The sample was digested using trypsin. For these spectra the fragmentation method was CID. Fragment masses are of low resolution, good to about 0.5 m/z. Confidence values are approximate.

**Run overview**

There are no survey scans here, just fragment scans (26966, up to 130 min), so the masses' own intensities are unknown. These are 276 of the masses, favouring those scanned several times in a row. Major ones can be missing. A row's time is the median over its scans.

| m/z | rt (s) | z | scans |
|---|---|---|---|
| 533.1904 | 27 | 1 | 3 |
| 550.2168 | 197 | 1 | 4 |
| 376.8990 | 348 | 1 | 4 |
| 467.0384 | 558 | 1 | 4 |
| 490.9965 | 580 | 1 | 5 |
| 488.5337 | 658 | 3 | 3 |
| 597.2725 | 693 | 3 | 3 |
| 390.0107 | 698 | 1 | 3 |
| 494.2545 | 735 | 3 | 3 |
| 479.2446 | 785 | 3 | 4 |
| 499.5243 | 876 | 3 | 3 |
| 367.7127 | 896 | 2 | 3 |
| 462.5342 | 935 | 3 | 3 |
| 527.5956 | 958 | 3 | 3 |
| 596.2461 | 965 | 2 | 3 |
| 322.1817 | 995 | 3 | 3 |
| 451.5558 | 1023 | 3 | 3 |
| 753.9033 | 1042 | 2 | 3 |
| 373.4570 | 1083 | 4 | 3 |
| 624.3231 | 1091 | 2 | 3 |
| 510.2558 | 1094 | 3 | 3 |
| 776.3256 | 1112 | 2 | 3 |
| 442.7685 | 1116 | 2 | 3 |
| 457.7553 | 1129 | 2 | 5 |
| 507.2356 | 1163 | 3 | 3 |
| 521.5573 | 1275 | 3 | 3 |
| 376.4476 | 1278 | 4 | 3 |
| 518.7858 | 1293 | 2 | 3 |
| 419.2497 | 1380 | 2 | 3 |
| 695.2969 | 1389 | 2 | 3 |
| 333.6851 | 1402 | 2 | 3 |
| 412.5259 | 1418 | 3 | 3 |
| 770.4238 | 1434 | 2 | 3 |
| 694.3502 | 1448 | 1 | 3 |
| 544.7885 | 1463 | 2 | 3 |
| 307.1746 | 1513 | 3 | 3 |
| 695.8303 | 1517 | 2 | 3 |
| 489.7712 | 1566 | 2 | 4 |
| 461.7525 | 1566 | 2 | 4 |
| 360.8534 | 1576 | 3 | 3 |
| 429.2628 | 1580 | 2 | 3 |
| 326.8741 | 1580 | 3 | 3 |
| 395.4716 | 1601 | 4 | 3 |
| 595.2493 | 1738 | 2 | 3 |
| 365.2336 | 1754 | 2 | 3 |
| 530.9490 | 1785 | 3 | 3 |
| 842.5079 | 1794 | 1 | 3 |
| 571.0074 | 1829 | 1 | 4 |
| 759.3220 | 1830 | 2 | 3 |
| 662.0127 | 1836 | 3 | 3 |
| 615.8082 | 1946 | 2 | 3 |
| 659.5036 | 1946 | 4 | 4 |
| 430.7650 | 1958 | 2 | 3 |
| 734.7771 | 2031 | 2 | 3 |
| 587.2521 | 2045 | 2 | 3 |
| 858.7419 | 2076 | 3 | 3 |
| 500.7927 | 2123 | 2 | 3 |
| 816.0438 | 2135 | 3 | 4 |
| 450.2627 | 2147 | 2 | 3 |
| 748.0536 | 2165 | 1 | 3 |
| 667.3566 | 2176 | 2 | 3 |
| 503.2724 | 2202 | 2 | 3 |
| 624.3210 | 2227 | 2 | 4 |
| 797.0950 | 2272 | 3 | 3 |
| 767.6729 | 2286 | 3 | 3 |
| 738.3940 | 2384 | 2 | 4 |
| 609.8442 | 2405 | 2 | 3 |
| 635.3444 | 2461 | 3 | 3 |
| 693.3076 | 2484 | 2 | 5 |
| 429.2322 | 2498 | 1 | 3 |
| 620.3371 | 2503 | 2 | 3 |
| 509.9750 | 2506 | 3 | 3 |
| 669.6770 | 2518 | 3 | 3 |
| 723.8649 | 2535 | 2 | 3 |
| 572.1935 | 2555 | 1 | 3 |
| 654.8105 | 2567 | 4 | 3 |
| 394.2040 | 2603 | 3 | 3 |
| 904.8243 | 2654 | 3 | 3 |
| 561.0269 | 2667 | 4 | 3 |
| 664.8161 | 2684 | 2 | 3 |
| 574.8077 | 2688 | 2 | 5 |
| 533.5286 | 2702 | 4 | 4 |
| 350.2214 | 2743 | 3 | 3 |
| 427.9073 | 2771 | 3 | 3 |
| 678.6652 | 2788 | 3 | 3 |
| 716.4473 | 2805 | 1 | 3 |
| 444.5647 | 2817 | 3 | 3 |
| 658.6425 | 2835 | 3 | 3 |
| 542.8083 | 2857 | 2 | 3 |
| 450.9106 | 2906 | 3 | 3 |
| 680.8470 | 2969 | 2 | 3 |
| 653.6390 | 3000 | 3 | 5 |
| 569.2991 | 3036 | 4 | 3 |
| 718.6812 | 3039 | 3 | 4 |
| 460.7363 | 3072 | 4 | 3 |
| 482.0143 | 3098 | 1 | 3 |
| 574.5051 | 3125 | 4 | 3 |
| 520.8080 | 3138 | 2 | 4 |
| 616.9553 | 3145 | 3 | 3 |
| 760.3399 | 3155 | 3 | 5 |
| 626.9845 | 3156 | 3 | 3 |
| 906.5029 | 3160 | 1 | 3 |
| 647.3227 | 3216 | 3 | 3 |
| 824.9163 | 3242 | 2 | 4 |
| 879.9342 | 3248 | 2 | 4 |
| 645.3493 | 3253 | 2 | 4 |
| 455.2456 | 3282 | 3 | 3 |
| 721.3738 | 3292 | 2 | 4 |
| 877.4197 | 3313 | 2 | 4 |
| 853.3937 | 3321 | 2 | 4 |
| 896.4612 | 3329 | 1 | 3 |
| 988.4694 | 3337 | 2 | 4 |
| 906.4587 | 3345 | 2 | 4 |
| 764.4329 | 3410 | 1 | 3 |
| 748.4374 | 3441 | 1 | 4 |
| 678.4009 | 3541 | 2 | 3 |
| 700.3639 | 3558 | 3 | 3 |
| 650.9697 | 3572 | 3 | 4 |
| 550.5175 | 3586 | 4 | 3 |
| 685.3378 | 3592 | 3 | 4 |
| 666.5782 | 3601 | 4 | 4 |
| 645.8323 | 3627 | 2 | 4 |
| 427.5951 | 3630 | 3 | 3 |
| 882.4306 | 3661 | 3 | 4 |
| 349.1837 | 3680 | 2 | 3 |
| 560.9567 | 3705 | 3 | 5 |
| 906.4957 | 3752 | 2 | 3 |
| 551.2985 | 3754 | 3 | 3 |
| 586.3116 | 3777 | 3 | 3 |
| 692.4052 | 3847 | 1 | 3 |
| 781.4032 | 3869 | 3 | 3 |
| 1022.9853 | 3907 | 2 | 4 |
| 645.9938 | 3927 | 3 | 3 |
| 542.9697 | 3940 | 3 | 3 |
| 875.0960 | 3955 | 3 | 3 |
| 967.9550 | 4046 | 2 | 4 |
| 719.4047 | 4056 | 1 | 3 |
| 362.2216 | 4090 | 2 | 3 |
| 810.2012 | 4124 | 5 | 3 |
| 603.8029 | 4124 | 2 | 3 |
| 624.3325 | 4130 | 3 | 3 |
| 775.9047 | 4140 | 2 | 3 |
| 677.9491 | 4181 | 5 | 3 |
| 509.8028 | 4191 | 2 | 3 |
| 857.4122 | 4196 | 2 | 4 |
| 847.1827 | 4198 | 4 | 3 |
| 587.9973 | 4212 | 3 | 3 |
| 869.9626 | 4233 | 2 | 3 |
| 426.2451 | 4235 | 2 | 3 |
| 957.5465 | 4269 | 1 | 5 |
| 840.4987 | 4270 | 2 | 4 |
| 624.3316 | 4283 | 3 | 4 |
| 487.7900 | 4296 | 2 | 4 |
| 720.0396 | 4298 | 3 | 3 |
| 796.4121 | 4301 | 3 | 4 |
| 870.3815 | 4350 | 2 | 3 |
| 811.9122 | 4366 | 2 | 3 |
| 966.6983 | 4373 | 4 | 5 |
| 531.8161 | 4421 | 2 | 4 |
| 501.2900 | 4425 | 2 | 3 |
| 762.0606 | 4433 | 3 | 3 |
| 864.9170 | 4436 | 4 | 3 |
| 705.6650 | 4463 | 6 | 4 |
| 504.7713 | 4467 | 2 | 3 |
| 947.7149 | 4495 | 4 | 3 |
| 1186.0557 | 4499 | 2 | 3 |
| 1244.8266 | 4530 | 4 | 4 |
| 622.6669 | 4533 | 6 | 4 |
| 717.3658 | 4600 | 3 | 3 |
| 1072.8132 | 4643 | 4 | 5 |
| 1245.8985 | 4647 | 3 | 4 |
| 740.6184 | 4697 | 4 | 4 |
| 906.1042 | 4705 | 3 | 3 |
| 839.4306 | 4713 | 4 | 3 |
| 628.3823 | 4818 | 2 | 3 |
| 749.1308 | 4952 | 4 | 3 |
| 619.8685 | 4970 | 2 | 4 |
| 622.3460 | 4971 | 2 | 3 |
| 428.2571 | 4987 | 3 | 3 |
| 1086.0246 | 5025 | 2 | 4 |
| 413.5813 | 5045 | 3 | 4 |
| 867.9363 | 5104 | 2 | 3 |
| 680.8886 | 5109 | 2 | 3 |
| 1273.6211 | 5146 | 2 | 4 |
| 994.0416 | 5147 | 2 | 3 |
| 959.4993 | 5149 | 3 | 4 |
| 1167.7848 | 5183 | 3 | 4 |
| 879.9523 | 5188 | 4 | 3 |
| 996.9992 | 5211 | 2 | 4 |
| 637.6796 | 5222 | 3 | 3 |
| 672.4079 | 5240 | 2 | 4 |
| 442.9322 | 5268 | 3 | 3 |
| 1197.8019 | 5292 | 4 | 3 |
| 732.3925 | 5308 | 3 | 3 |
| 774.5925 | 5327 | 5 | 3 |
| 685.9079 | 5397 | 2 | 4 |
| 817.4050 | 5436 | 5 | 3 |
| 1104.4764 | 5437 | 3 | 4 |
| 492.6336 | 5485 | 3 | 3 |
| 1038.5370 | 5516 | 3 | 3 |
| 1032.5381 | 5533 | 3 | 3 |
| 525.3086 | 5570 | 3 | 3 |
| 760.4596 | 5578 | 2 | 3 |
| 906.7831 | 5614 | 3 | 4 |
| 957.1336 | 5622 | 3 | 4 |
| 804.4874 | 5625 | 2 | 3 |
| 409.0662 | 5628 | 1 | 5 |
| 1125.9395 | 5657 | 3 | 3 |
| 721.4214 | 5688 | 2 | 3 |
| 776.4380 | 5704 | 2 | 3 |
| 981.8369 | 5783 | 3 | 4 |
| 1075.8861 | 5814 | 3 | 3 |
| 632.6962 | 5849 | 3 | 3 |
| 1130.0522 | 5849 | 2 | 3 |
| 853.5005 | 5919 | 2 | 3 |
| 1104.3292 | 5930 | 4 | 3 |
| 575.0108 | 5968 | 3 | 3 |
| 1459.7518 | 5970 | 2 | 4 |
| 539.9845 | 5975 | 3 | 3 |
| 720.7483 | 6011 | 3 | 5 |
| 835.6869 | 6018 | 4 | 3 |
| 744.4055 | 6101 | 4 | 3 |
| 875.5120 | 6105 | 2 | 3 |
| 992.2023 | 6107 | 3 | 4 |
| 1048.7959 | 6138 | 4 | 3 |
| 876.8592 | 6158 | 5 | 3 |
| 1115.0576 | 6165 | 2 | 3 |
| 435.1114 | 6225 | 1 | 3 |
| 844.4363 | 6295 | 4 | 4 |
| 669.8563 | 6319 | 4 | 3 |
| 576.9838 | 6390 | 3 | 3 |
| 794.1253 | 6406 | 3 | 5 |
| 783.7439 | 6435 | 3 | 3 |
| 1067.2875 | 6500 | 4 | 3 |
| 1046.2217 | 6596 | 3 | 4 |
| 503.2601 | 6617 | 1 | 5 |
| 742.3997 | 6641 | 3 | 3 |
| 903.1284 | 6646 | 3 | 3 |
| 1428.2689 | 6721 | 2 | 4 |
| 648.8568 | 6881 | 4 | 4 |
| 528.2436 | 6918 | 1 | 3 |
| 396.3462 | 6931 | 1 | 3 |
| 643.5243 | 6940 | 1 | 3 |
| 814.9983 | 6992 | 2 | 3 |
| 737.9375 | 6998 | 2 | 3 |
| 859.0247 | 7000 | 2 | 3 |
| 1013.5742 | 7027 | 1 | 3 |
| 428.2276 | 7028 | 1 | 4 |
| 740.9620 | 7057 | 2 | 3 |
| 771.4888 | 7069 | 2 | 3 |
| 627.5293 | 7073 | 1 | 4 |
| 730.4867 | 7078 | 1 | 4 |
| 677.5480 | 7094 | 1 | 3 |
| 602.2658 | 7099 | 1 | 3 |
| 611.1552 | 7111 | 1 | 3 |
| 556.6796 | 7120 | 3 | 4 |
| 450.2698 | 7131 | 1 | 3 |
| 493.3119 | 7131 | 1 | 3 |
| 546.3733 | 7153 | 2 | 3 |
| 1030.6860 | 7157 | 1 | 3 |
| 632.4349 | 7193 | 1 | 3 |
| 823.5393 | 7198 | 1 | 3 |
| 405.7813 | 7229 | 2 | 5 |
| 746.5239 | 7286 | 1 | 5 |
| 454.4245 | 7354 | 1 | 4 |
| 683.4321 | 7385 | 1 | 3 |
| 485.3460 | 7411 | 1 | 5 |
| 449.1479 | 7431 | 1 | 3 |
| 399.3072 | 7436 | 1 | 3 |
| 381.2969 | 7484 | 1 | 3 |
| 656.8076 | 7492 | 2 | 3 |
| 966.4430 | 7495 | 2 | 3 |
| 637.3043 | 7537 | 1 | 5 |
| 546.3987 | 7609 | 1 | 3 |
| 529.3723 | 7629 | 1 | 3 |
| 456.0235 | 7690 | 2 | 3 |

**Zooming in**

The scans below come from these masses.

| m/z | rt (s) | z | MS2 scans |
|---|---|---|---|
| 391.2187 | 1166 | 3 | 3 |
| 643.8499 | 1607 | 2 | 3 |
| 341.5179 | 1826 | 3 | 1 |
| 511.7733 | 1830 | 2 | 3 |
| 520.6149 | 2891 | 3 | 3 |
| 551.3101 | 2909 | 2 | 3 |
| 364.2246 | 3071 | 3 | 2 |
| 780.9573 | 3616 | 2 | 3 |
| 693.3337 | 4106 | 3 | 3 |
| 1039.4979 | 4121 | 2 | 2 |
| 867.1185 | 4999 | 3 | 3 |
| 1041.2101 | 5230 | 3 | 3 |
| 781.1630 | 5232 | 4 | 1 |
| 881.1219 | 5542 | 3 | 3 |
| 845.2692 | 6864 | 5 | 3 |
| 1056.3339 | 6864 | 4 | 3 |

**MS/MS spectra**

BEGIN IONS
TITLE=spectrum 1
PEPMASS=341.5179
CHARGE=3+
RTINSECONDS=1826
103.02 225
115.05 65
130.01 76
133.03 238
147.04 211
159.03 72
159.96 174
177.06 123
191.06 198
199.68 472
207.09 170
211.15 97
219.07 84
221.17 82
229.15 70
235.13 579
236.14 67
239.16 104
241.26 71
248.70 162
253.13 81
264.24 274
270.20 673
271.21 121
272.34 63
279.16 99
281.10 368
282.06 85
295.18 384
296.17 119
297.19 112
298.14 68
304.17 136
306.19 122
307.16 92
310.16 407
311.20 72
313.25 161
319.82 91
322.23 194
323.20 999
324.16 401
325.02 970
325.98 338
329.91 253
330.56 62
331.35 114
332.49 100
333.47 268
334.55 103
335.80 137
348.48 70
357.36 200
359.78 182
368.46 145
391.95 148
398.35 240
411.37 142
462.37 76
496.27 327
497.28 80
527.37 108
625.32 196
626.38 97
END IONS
Proposed peptide: RLQEWYK
Match confidence: 98%
Explained peaks:
130.01,y1-17
147.04,y1
159.03,imm(W)
199.68,b3^2
253.13,b2-17
264.24,b4^2
270.20,b2
310.16,y2
313.25,y4^2
335.80,parent-18^3
357.36,b5^2
398.35,b3
496.27,y3
497.28,y3 M+1
527.37,b4
625.32,y4
626.38,y4 M+1

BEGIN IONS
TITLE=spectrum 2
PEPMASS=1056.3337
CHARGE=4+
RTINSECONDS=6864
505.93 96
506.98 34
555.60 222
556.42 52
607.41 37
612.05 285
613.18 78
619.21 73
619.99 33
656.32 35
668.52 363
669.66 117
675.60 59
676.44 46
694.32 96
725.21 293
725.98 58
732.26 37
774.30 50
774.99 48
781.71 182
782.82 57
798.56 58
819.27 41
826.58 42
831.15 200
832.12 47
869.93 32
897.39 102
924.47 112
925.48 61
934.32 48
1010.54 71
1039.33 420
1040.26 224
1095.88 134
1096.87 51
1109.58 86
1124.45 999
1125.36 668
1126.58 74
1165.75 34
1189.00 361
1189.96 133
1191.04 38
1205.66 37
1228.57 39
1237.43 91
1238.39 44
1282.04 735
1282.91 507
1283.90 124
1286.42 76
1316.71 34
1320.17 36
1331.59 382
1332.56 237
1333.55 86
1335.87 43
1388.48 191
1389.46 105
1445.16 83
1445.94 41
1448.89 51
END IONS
Proposed peptide: AGHTC[+57.0215]EAAVIVILILVWEGIPLSLADKLYSELTETLRK
Match confidence: 99%
Explained peaks:
505.93,b10^2
555.60,b11^2
612.05,b12^2
656.32,b6
668.52,b13^2
781.71,b15^2
831.15,b16^2
897.39,b9
924.47,b17^2
1010.54,b10
1039.33,y18^2
1095.88,y19^2
1109.58,b11
1124.45,y20^2
1189.00,y21^2
1282.04,y22^2
1331.59,y23^2
1448.89,b14

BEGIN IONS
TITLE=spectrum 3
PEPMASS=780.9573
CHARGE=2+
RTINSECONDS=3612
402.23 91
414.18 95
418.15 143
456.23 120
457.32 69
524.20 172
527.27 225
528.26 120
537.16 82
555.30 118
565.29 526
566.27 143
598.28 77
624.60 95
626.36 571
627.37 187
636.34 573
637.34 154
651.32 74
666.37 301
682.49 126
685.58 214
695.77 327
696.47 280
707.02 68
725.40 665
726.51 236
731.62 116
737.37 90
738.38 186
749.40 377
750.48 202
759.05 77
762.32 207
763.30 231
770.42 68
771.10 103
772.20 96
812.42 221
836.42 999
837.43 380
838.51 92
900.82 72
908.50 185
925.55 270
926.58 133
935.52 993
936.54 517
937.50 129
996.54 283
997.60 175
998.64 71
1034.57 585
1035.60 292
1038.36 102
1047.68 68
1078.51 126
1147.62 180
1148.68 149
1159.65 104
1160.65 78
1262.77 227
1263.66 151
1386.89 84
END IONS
Proposed peptide: VAKDLVVSLAYQVR
Match confidence: 99%
Explained peaks:
402.23,y3
414.18,b4
527.27,b5
565.29,y4
566.27,y4 M+1
598.28,a6
626.36,b6
627.37,b6 M+1
636.34,y5
637.34,y5 M+1
695.77,y12^2
725.40,b7
726.51,b7 M+1
731.62,y13^2
749.40,y6
750.48,y6 M+1
812.42,b8
836.42,y7
837.43,y7 M+1
908.50,b9-17
925.55,b9
926.58,b9 M+1
935.52,y8
936.54,y8 M+1
996.54,b10
997.60,b10 M+1
1034.57,y9
1035.60,y9 M+1
1147.62,y10
1148.68,y10 M+1
1159.65,b11
1160.65,b11 M+1
1262.77,y11
1263.66,y11 M+1
1386.89,b13

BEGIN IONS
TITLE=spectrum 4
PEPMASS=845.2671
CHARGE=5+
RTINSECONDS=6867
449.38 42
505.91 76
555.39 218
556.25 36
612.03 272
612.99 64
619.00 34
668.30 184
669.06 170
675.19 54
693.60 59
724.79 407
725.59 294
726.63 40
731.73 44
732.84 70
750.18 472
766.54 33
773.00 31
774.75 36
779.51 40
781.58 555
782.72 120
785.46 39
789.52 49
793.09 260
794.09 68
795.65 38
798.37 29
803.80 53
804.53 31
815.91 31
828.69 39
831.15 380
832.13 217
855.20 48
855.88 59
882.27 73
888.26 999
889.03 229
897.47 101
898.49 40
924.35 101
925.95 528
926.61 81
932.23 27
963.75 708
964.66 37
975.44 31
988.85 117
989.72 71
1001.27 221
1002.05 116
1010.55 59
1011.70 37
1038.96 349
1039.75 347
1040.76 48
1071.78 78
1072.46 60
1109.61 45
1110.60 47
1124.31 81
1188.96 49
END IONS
The same neutral mass as scan 2, at another charge and at about the same time. Shared peaks include scan 2's b11, b11^2, b12^2, b13^2, b15^2, b16^2, b17^2 and y20^2.
Proposed peptide: AGHTC[+57.0215]EAAVIVILILVWEGIPLSLADKLYSELTETLRK
Match confidence: 90%
Explained peaks:
555.39,b11^2
612.03,b12^2
668.30,b13^2
750.18,y20^3
781.58,b15^2
793.09,y21^3
798.37,b8
831.15,b16^2
888.26,y23^3
897.47,b9
898.49,b9 M+1
924.35,b17^2
925.95,y24^3
988.85,b18^2
1001.27,y26^3
1010.55,b10
1011.70,b10 M+1
1038.96,y27^3 or y18^2
1109.61,b11
1124.31,y20^2

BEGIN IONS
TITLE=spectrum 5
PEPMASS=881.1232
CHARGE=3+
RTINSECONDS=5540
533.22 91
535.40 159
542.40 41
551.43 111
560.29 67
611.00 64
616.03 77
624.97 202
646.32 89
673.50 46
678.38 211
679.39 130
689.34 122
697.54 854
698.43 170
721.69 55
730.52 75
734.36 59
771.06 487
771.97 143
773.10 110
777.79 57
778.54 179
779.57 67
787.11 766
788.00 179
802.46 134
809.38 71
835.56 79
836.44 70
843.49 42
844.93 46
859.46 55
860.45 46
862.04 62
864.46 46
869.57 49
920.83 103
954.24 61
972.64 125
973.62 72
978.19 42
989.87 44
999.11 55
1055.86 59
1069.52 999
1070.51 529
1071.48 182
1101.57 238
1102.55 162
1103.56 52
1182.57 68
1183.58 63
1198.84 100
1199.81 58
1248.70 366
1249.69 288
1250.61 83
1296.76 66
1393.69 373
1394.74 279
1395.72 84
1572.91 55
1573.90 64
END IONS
Proposed peptide: NKK[+42.0106]FELGLEFPNLPYYIDGDVK
Match confidence: 50%
Next best: NK[+42.0106]KFELGLEFPNLPYYIDGDVK, probability 50%
Explained peaks, taking the likeliest candidate:
533.22,y5
535.40,y9^2
551.43,b9^2
560.29,b4
624.97,b10^2
646.32,y6
673.50,b11^2
689.34,b5
697.54,y12^2
730.52,b12^2
771.06,y13^2
787.11,b13^2
802.46,b6
809.38,y7
859.46,b7
920.83,y16^2
972.64,b8
973.62,b8 M+1
1069.52,y9
1070.51,y9 M+1
1101.57,b9
1102.55,b9 M+1
1182.57,y10
1183.58,y10 M+1
1198.84,b20^2
1248.70,b10
1249.69,b10 M+1
1296.76,y11
1393.69,y12
1394.74,y12 M+1
1572.91,b13
1573.90,b13 M+1

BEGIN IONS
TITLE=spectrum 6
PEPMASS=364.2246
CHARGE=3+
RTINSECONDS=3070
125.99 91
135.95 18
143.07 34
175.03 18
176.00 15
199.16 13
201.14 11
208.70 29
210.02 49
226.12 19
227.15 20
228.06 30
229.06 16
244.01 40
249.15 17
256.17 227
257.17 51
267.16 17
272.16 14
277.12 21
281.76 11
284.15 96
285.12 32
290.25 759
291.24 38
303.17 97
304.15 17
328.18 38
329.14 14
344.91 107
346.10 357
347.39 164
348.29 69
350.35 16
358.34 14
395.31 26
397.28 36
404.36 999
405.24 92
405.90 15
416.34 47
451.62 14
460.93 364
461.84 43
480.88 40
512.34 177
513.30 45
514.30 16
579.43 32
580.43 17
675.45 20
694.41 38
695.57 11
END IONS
Proposed peptide: K[+42.0106]LLDYLKR
Match confidence: 98%
Explained peaks:
208.70,y3^2
256.17,a2
284.15,b2
290.25,y4^2
303.17,y2
397.28,b3
404.36,y6^2
416.34,y3
460.93,y7^2
512.34,b4
513.30,b4 M+1
579.43,y4
694.41,y5
695.57,y5 M+1

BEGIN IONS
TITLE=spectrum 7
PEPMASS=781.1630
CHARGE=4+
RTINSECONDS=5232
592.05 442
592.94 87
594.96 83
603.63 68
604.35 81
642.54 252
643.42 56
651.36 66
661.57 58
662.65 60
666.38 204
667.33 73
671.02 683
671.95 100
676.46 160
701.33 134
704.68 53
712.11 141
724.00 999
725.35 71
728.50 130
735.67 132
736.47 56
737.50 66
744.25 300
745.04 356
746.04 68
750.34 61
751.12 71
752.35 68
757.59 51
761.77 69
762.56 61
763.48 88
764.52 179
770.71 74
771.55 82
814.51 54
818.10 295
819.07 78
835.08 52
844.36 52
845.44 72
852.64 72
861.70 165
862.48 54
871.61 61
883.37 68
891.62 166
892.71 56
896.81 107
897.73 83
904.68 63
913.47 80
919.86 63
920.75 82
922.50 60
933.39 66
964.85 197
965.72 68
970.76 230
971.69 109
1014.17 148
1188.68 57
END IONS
Proposed peptide: VIPYAGNVVTSDIAYAFGTPPSDAEAIKVR
Match confidence: 90%
Explained peaks:
592.05,y11^2
642.54,y12^2
671.02,y13^2
814.51,b8
818.10,b16^2
861.70,y16^2
891.62,b17^2
913.47,b9
970.76,b19^2 or y28^3

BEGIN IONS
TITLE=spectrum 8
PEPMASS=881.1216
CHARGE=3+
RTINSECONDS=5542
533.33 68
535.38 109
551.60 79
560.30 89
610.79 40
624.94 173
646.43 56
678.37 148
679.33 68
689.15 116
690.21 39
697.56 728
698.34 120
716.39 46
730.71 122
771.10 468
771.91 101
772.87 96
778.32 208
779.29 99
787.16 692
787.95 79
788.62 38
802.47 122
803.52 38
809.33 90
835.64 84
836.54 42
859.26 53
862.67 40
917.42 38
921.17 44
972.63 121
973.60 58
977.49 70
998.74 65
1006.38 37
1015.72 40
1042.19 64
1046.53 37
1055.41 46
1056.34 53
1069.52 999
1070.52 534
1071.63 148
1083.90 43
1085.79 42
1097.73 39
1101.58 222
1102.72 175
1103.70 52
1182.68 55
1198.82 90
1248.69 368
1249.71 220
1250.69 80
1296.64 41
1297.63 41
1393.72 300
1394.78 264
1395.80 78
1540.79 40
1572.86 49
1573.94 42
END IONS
Proposed peptide: NKK[+42.0106]FELGLEFPNLPYYIDGDVK
Match confidence: 50%
Next best: NK[+42.0106]KFELGLEFPNLPYYIDGDVK, probability 45%
Explained peaks, taking the likeliest candidate:
533.33,y5
535.38,y9^2
560.30,b4
624.94,b10^2
646.43,y6
697.56,y12^2
730.71,b12^2
771.10,y13^2
787.16,b13^2
802.47,b6
803.52,b6 M+1
809.33,y7
835.64,b14^2 or y14^2
972.63,b8 or y8
998.74,b16^2
1069.52,y9
1070.52,y9 M+1
1101.58,b9
1102.72,b9 M+1
1182.68,y10
1198.82,b20^2
1248.69,b10
1249.71,b10 M+1
1296.64,y11
1297.63,y11 M+1
1393.72,y12
1394.78,y12 M+1
1540.79,y13
1572.86,b13
1573.94,b13 M+1

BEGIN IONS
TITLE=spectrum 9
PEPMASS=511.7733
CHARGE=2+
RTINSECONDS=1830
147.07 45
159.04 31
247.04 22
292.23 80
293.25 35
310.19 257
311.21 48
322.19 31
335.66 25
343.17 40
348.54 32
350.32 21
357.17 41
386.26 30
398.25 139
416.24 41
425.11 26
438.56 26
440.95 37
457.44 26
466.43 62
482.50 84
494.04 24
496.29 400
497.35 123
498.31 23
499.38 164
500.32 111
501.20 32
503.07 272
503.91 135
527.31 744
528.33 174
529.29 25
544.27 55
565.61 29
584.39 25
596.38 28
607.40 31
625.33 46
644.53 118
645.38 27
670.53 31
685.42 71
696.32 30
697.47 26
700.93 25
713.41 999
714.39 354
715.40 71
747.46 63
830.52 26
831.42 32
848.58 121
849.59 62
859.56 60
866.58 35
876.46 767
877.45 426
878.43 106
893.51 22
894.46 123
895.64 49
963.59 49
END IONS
The same neutral mass as scan 1, at another charge and at about the same time. Recurring here: scan 1's b3, b4, y1, y2, y3 and y4.
Proposed peptide: RLQEWYK
Match confidence: 99%
Explained peaks:
147.07,y1
159.04,imm(W)
292.23,y2-18
310.19,y2
398.25,b3
496.29,y3
497.35,y3 M+1
499.38,a4
503.07,parent-18^2
527.31,b4
528.33,b4 M+1
607.40,y4-18
625.33,y4
685.42,a5
696.32,b5-17
713.41,b5
714.39,b5 M+1
866.58,y6
876.46,b6
877.45,b6 M+1

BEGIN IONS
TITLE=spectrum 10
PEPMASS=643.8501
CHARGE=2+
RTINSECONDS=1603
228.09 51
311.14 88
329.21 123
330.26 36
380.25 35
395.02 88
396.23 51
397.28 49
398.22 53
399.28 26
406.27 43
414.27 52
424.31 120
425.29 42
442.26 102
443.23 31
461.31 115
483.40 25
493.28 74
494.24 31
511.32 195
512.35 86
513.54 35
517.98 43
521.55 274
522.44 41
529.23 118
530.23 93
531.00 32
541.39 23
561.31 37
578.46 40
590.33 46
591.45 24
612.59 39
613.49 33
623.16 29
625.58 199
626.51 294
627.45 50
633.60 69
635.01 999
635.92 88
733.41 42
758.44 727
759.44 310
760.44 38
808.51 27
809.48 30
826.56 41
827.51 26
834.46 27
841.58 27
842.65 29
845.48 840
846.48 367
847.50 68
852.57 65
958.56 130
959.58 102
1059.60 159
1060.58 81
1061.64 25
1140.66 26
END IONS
Proposed peptide: LNTLSPAEGSK[+42.0106]K
Match confidence: 98%
Explained peaks:
228.09,b2
311.14,b3-18
329.21,b3
424.31,b4-18
442.26,b4
461.31,y4
511.32,b5-18
521.55,y10-18^2
529.23,b5
590.33,y5
626.51,b6
627.45,b6 M+1
635.01,parent-18^2
758.44,y7
759.44,y7 M+1
808.51,b8-18
809.48,b8-17
826.56,b8
845.48,y8
846.48,y8 M+1
958.56,y9
959.58,y9 M+1
1059.60,y10
1060.58,y10 M+1
1140.66,b11

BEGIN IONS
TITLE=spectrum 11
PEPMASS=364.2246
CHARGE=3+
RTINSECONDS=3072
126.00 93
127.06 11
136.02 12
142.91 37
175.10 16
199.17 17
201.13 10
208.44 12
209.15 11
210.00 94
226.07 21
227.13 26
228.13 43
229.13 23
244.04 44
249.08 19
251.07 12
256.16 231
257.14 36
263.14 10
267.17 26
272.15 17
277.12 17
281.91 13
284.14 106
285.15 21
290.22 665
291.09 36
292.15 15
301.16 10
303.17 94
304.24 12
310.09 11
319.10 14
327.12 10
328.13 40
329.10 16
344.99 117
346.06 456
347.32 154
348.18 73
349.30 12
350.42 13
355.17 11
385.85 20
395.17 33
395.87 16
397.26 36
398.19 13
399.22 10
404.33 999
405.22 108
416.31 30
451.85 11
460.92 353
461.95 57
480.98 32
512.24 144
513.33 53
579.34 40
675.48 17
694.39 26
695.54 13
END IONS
The same precursor as scan 6 and at about the same time. The peaks in common include scan 6's b4, y2, y3, y4, y4^2, y5, y6^2 and y7^2.
Proposed peptide: K[+42.0106]LLDYLKR
Match confidence: 98%
Explained peaks:
256.16,a2
267.17,b2-17
284.14,b2
290.22,y4^2
303.17,y2
397.26,b3
398.19,b3 M+1
404.33,y6^2
416.31,y3
460.92,y7^2
512.24,b4
513.33,b4 M+1
579.34,y4
694.39,y5
695.54,y5 M+1

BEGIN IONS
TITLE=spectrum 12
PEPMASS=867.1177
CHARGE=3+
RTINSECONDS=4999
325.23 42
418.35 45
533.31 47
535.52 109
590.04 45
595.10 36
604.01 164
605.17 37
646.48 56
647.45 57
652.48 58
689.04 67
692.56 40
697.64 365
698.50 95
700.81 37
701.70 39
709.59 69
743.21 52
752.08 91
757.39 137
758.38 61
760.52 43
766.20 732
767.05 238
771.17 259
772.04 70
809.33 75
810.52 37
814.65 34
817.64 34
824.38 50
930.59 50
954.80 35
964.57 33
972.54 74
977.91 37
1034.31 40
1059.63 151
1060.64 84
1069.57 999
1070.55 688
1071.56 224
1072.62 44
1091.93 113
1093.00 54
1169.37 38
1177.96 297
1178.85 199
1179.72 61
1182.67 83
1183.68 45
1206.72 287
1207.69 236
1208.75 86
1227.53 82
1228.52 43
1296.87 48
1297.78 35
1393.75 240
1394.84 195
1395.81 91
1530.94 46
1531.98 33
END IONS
Proposed peptide: NKKFELGLEFPNLPYYIDGDVK
Match confidence: 99%
Explained peaks:
418.35,y4
533.31,y5
535.52,y9^2
604.01,b10^2
646.48,y6
647.45,b5
652.48,b11^2
697.64,y12^2
709.59,b12^2
757.39,b13-18^2 or b13-17^2
760.52,b6
766.20,b13^2
771.17,y13^2
809.33,y7
810.52,y7 M+1
814.65,b14^2
817.64,b7
930.59,b8
972.54,y8
1034.31,b17^2
1059.63,b9
1060.64,b9 M+1
1069.57,y9
1070.55,y9 M+1
1091.93,b18^2
1177.96,b20^2
1182.67,y10
1183.68,y10 M+1
1206.72,b10
1207.69,b10 M+1
1227.53,b21^2
1393.75,y12
1394.84,y12 M+1
1530.94,b13
1531.98,b13 M+1

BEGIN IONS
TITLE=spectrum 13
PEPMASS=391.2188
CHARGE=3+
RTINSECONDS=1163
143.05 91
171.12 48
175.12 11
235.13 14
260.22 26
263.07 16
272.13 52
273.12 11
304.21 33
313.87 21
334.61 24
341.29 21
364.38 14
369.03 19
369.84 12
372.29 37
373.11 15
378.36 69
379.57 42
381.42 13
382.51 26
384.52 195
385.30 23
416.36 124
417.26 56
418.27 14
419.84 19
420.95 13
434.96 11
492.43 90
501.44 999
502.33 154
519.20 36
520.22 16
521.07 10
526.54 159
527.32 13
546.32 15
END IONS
Proposed peptide: GIK[+42.0106]REEIER
Match confidence: 99%
Explained peaks:
143.05,a2
171.12,b2
304.21,y2
313.87,b5^2
341.29,b3
378.36,b6^2
416.36,y6^2
492.43,y7-18^2
501.44,y7^2

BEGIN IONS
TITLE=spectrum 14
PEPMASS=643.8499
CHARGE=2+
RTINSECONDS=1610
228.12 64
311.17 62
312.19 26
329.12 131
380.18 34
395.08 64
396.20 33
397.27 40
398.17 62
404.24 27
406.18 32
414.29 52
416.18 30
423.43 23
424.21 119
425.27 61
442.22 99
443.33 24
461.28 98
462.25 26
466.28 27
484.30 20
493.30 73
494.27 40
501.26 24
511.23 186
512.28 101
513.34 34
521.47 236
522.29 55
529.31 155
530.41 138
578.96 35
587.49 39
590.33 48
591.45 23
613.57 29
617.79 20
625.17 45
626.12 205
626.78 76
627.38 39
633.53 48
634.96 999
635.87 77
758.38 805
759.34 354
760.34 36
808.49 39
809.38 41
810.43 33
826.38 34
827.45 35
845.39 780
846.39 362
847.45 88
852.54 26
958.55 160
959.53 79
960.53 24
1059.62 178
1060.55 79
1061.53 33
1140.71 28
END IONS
The same precursor as scan 10 and at about the same time. The peaks in common include scan 10's b8, b11, y4, y5, y7, y8, y9 and y10.
Proposed peptide: LNTLSPAEGSK[+42.0106]K
Match confidence: 98%
Explained peaks:
228.12,b2
311.17,b3-18
329.12,b3
404.24,y3
414.29,a4
424.21,b4-18
442.22,b4
461.28,y4
462.25,y4 M+1
501.26,a5
511.23,b5-18
521.47,y10-18^2
529.31,b5
590.33,y5
591.45,y5 M+1
634.96,parent-18^2
758.38,y7
759.34,y7 M+1
808.49,b8-18
809.38,b8-17
826.38,b8
827.45,y8-18
845.39,y8
846.39,y8 M+1
958.55,y9
959.53,y9 M+1
1059.62,y10
1060.55,y10 M+1
1140.71,b11

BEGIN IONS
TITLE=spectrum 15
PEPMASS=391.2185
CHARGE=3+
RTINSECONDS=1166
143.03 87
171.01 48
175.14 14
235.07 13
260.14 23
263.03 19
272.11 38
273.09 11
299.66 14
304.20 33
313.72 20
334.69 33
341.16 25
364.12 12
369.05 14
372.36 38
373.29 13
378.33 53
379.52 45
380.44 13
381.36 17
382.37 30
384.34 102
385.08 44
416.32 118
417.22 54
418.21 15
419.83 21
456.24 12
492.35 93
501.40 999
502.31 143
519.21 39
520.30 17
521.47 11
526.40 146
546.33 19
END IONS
Same precursor as scan 13 and at about the same time. Shared peaks include scan 13's b3, b5^2, b6^2, y2, y6^2 and y7^2.
Proposed peptide: GIK[+42.0106]REEIER
Match confidence: 99%
Explained peaks:
143.03,a2
304.20,y2
313.72,b5^2
341.16,b3
378.33,b6^2
416.32,y6^2
492.35,y7-18^2
501.40,y7^2

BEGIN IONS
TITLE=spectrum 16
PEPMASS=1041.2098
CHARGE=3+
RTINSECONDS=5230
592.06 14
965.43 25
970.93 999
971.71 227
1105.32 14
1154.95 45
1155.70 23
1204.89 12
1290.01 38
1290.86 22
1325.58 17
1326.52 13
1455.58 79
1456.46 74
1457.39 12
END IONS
Proposed peptide: VIPYAGNVVTSDIAYAFGTPPSDAEAIKVR
Match confidence: 60%
Explained peaks:
970.93,b19^2 or y28^3
1154.95,y22^2
1290.01,y25^2
1455.58,y28^2

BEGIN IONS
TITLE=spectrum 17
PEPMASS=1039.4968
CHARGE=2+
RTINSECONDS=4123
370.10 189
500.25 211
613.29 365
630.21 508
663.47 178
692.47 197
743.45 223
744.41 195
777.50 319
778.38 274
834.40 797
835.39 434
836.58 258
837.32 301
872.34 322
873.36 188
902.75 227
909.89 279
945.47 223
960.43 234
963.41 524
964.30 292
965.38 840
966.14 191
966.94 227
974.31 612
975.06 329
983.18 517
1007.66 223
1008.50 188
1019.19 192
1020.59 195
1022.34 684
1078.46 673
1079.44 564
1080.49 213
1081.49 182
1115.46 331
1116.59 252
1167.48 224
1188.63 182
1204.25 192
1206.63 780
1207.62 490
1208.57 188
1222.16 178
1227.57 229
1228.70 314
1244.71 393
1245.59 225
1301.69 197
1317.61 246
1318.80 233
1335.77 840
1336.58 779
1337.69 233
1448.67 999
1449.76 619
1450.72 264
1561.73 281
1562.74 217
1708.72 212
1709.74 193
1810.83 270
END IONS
Proposed peptide: C[+57.0215]VEQIIEKDEGPFYTHL
Match confidence: 99%
Explained peaks:
370.10,y3
500.25,b4-17
613.29,b5-17
630.21,b5
743.45,b6
777.50,y6
834.40,y7
835.39,y7 M+1
872.34,b7
873.36,b7 M+1
909.89,y15^2
945.47,y8-18
963.41,y8
964.30,y8 M+1
1078.46,y9
1079.44,y9 M+1
1115.46,b9
1116.59,b9 M+1
1188.63,y10-18
1206.63,y10
1207.62,y10 M+1
1227.57,b10-17
1244.71,b10
1245.59,b10 M+1
1301.69,b11
1317.61,y11-18
1318.80,y11-18 M+1
1335.77,y11
1336.58,y11 M+1
1448.67,y12
1449.76,y12 M+1
1561.73,y13
1562.74,y13 M+1
1708.72,b14
1709.74,b14 M+1

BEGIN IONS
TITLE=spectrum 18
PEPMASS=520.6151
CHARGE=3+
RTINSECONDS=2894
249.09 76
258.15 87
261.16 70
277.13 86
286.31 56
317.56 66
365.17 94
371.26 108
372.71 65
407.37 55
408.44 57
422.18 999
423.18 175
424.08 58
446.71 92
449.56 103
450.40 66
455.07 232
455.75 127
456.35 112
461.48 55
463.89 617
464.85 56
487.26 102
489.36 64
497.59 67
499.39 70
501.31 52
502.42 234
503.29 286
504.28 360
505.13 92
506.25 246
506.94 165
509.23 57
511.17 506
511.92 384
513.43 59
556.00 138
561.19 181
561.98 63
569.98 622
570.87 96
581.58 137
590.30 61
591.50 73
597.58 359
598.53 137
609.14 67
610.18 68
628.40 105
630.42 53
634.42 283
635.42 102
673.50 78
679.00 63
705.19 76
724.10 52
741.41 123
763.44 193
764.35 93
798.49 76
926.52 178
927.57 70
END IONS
Proposed peptide: ITRQEIGQIVGCSR
Match confidence: 99%
Explained peaks:
261.16,y5^2
365.17,y3
371.26,b3
422.18,y4
423.18,y4 M+1
449.56,y12^3
463.89,b8^2
499.39,b4
503.29,y5-18
504.28,y5-17
505.13,y5-17 M+1
569.98,b10^2
628.40,b5
634.42,y6
635.42,y6 M+1
673.50,y12^2
724.10,y13^2
741.41,b6
798.49,b7
926.52,b8
927.57,b8 M+1

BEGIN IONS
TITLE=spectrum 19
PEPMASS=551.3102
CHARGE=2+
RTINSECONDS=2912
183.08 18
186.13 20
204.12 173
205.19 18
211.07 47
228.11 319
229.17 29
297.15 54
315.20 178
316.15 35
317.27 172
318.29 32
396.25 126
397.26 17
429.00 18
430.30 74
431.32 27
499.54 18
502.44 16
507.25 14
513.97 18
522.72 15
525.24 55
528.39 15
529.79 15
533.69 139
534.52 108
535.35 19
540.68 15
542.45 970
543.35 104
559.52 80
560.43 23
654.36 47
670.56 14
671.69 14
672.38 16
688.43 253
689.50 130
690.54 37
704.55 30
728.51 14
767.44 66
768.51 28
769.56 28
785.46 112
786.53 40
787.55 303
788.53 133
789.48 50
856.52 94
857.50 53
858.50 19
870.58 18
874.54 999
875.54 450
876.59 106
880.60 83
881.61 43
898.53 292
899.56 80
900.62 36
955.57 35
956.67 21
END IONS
Proposed peptide: GK[+42.0106]SVEEILGK
Match confidence: 99%
Explained peaks:
204.12,y2
211.07,b2-17
228.11,b2
297.15,b3-18
315.20,b3
317.27,y3
396.25,b4-18
430.30,y4
431.32,y4 M+1
525.24,b5-18
542.45,parent-18^2
559.52,y5
560.43,y5 M+1
654.36,b6-18
672.38,b6
688.43,y6
689.50,y6 M+1
767.44,b7-18
785.46,b7
786.53,b7 M+1
787.55,y7
788.53,y7 M+1
856.52,y8-18
874.54,y8
875.54,y8 M+1
880.60,b8-18
898.53,b8
899.56,b8 M+1
955.57,b9
956.67,b9 M+1

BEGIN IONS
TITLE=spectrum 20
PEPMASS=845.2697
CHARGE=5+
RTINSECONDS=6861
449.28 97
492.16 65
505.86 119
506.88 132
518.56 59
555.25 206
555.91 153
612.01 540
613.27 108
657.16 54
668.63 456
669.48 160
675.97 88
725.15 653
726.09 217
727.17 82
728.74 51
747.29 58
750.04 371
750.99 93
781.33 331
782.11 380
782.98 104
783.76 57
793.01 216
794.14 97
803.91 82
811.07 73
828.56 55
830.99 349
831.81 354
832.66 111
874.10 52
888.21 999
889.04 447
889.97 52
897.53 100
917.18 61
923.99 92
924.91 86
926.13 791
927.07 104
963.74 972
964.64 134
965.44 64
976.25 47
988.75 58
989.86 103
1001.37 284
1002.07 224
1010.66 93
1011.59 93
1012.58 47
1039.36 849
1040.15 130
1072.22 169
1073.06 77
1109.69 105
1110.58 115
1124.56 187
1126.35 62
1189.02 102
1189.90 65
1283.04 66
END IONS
Same neutral mass as scan 2, in a different charge state and at about the same time. Shared peaks include that scan's b11^2, b12^2, b13^2, b16^2, b17^2, y18^2, y20^2 and y21^2.
Proposed peptide: AGHTC[+57.0215]EAAVIVILILVWEGIPLSLADKLYSELTETLRK
Match confidence: 90%
Explained peaks:
449.28,b9^2
505.86,b10^2
555.25,b11^2
612.01,b12^2
668.63,b13^2
725.15,b14^2
747.29,y6
750.04,y20^3
793.01,y21^3
830.99,b16^2
888.21,y23^3
897.53,b9
923.99,b17^2
988.75,b18^2
1010.66,b10
1039.36,y18^2
1109.69,b11 or y29^3
1124.56,y20^2
1189.02,y21^2

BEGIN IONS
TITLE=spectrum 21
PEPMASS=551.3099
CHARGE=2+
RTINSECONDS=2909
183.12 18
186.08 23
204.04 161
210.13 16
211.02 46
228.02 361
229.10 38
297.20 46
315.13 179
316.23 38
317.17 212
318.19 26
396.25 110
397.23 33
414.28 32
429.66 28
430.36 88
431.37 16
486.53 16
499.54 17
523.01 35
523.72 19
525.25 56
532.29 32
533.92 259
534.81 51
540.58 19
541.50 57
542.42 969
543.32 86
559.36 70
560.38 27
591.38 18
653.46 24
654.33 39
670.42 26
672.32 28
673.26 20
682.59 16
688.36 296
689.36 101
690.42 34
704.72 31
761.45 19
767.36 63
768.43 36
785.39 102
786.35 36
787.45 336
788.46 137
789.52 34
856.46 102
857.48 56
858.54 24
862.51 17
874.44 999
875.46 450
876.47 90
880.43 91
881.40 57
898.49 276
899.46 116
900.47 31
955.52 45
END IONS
Same precursor as scan 19 and at about the same time. Shared peaks include scan 19's b9, y2, y3, y4, y5, y6, y7 and y8.
Proposed peptide: GK[+42.0106]SVEEILGK
Match confidence: 99%
Explained peaks:
186.08,y2-18
204.04,y2
210.13,b2-18
211.02,b2-17
228.02,b2
297.20,b3-18
315.13,b3
317.17,y3
396.25,b4-18
414.28,b4
430.36,y4
431.37,y4 M+1
525.25,b5-18
542.42,parent-18^2
559.36,y5
560.38,y5 M+1
654.33,b6-18
670.42,y6-18
672.32,b6
688.36,y6
689.36,y6 M+1
767.36,b7-18
785.39,b7
786.35,b7 M+1
787.45,y7
788.46,y7 M+1
856.46,y8-18
874.44,y8
875.46,y8 M+1
880.43,b8-18
898.49,b8
899.46,b8 M+1
955.52,b9

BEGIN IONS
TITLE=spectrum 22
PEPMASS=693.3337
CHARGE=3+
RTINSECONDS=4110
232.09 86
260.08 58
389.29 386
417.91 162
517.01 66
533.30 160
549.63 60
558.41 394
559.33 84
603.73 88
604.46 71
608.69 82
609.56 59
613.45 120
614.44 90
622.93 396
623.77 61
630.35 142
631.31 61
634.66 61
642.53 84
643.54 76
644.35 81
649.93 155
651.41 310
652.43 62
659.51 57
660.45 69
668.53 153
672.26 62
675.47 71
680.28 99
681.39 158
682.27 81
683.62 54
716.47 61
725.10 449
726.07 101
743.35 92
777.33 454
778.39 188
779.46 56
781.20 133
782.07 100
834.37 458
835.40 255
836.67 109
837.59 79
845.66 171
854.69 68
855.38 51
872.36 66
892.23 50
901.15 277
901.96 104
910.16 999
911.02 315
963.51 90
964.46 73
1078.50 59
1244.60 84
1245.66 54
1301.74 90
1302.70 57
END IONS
The same neutral mass as scan 17, at another charge and at about the same time. Shared peaks include scan 17's b7, b10, b11, y6, y7, y8, y9 and y15^2.
Proposed peptide: C[+57.0215]VEQIIEKDEGPFYTHL
Match confidence: 99%
Explained peaks:
232.09,a2
260.08,b2
389.29,b3 or y6^2
417.91,y7^2
533.30,y4
558.41,b9^2
603.73,y10^2
622.93,b10^2
630.35,b5
631.31,b5 M+1
642.53,b11-18^2
649.93,b16^3
651.41,b11^2
659.51,y11-18^2
668.53,y11^2
680.28,y5
725.10,y12^2
743.35,b6
777.33,y6
778.39,y6 M+1
834.37,y7
835.40,y7 M+1
836.67,y14-18^2
845.66,y14^2
872.36,b7
901.15,y15-18^2
910.16,y15^2
963.51,y8
1078.50,y9
1244.60,b10
1245.66,b10 M+1
1301.74,b11
1302.70,b11 M+1

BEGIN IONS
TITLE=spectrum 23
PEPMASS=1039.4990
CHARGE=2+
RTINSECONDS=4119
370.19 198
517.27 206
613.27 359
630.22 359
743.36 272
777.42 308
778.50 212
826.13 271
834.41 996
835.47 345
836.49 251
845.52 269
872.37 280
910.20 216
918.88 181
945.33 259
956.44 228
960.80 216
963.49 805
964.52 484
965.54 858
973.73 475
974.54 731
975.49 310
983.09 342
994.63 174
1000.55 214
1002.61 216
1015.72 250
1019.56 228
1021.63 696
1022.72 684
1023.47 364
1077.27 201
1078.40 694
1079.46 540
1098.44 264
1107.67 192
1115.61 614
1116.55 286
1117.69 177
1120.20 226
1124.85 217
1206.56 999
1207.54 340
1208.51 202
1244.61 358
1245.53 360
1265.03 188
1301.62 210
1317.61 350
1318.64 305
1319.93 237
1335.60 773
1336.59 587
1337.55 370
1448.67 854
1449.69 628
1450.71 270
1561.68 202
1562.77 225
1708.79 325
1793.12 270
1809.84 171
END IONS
The same neutral mass as scan 22, in a different charge state and at about the same time. Recurring here: that scan's b10, b11, y6, y7, y8, y9, y14^2 and y15^2.
Proposed peptide: C[+57.0215]VEQIIEKDEGPFYTHL
Match confidence: 99%
Explained peaks:
370.19,y3
517.27,b4
613.27,b5-17
630.22,b5
743.36,b6
777.42,y6
834.41,y7
835.47,y7 M+1
845.52,y14^2
872.37,b7
910.20,y15^2
963.49,y8
964.52,y8 M+1
1000.55,b8
1078.40,y9
1079.46,y9 M+1
1098.44,b9-17
1115.61,b9
1116.55,b9 M+1
1206.56,y10
1207.54,y10 M+1
1244.61,b10
1301.62,b11
1335.60,y11
1336.59,y11 M+1
1448.67,y12
1449.69,y12 M+1
1561.68,y13
1562.77,y13 M+1
1708.79,b14
1809.84,b15

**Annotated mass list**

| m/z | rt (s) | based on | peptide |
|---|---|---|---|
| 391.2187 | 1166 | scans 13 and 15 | GIK[+42.0106]REEIER |
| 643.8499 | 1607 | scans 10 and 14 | LNTLSPAEGSK[+42.0106]K |
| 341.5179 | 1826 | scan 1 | RLQEWYK |
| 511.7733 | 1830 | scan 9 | RLQEWYK |
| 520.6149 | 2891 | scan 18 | ITRQEIGQIVGCSR |
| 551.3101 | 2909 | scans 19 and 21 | GK[+42.0106]SVEEILGK |
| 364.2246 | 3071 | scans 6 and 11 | K[+42.0106]LLDYLKR |
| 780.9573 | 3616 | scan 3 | VAKDLVVSLAYQVR |
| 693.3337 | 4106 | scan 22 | C[+57.0215]VEQIIEKDEGPFYTHL |
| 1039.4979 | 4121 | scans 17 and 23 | C[+57.0215]VEQIIEKDEGPFYTHL |
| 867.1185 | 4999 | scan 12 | NKKFELGLEFPNLPYYIDGDVK |
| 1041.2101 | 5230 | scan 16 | VIPYAGNVVTSDIAYAFGTPPSDAEAIKVR (uncertain) |
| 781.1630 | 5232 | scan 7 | VIPYAGNVVTSDIAYAFGTPPSDAEAIKVR |
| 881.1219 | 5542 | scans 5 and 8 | NKK[+42.0106]FELGLEFPNLPYYIDGDVK (site uncertain) |
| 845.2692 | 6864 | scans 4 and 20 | AGHTC[+57.0215]EAAVIVILILVWEGIPLSLADKLYSELTETLRK |
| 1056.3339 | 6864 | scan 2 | AGHTC[+57.0215]EAAVIVILILVWEGIPLSLADKLYSELTETLRK |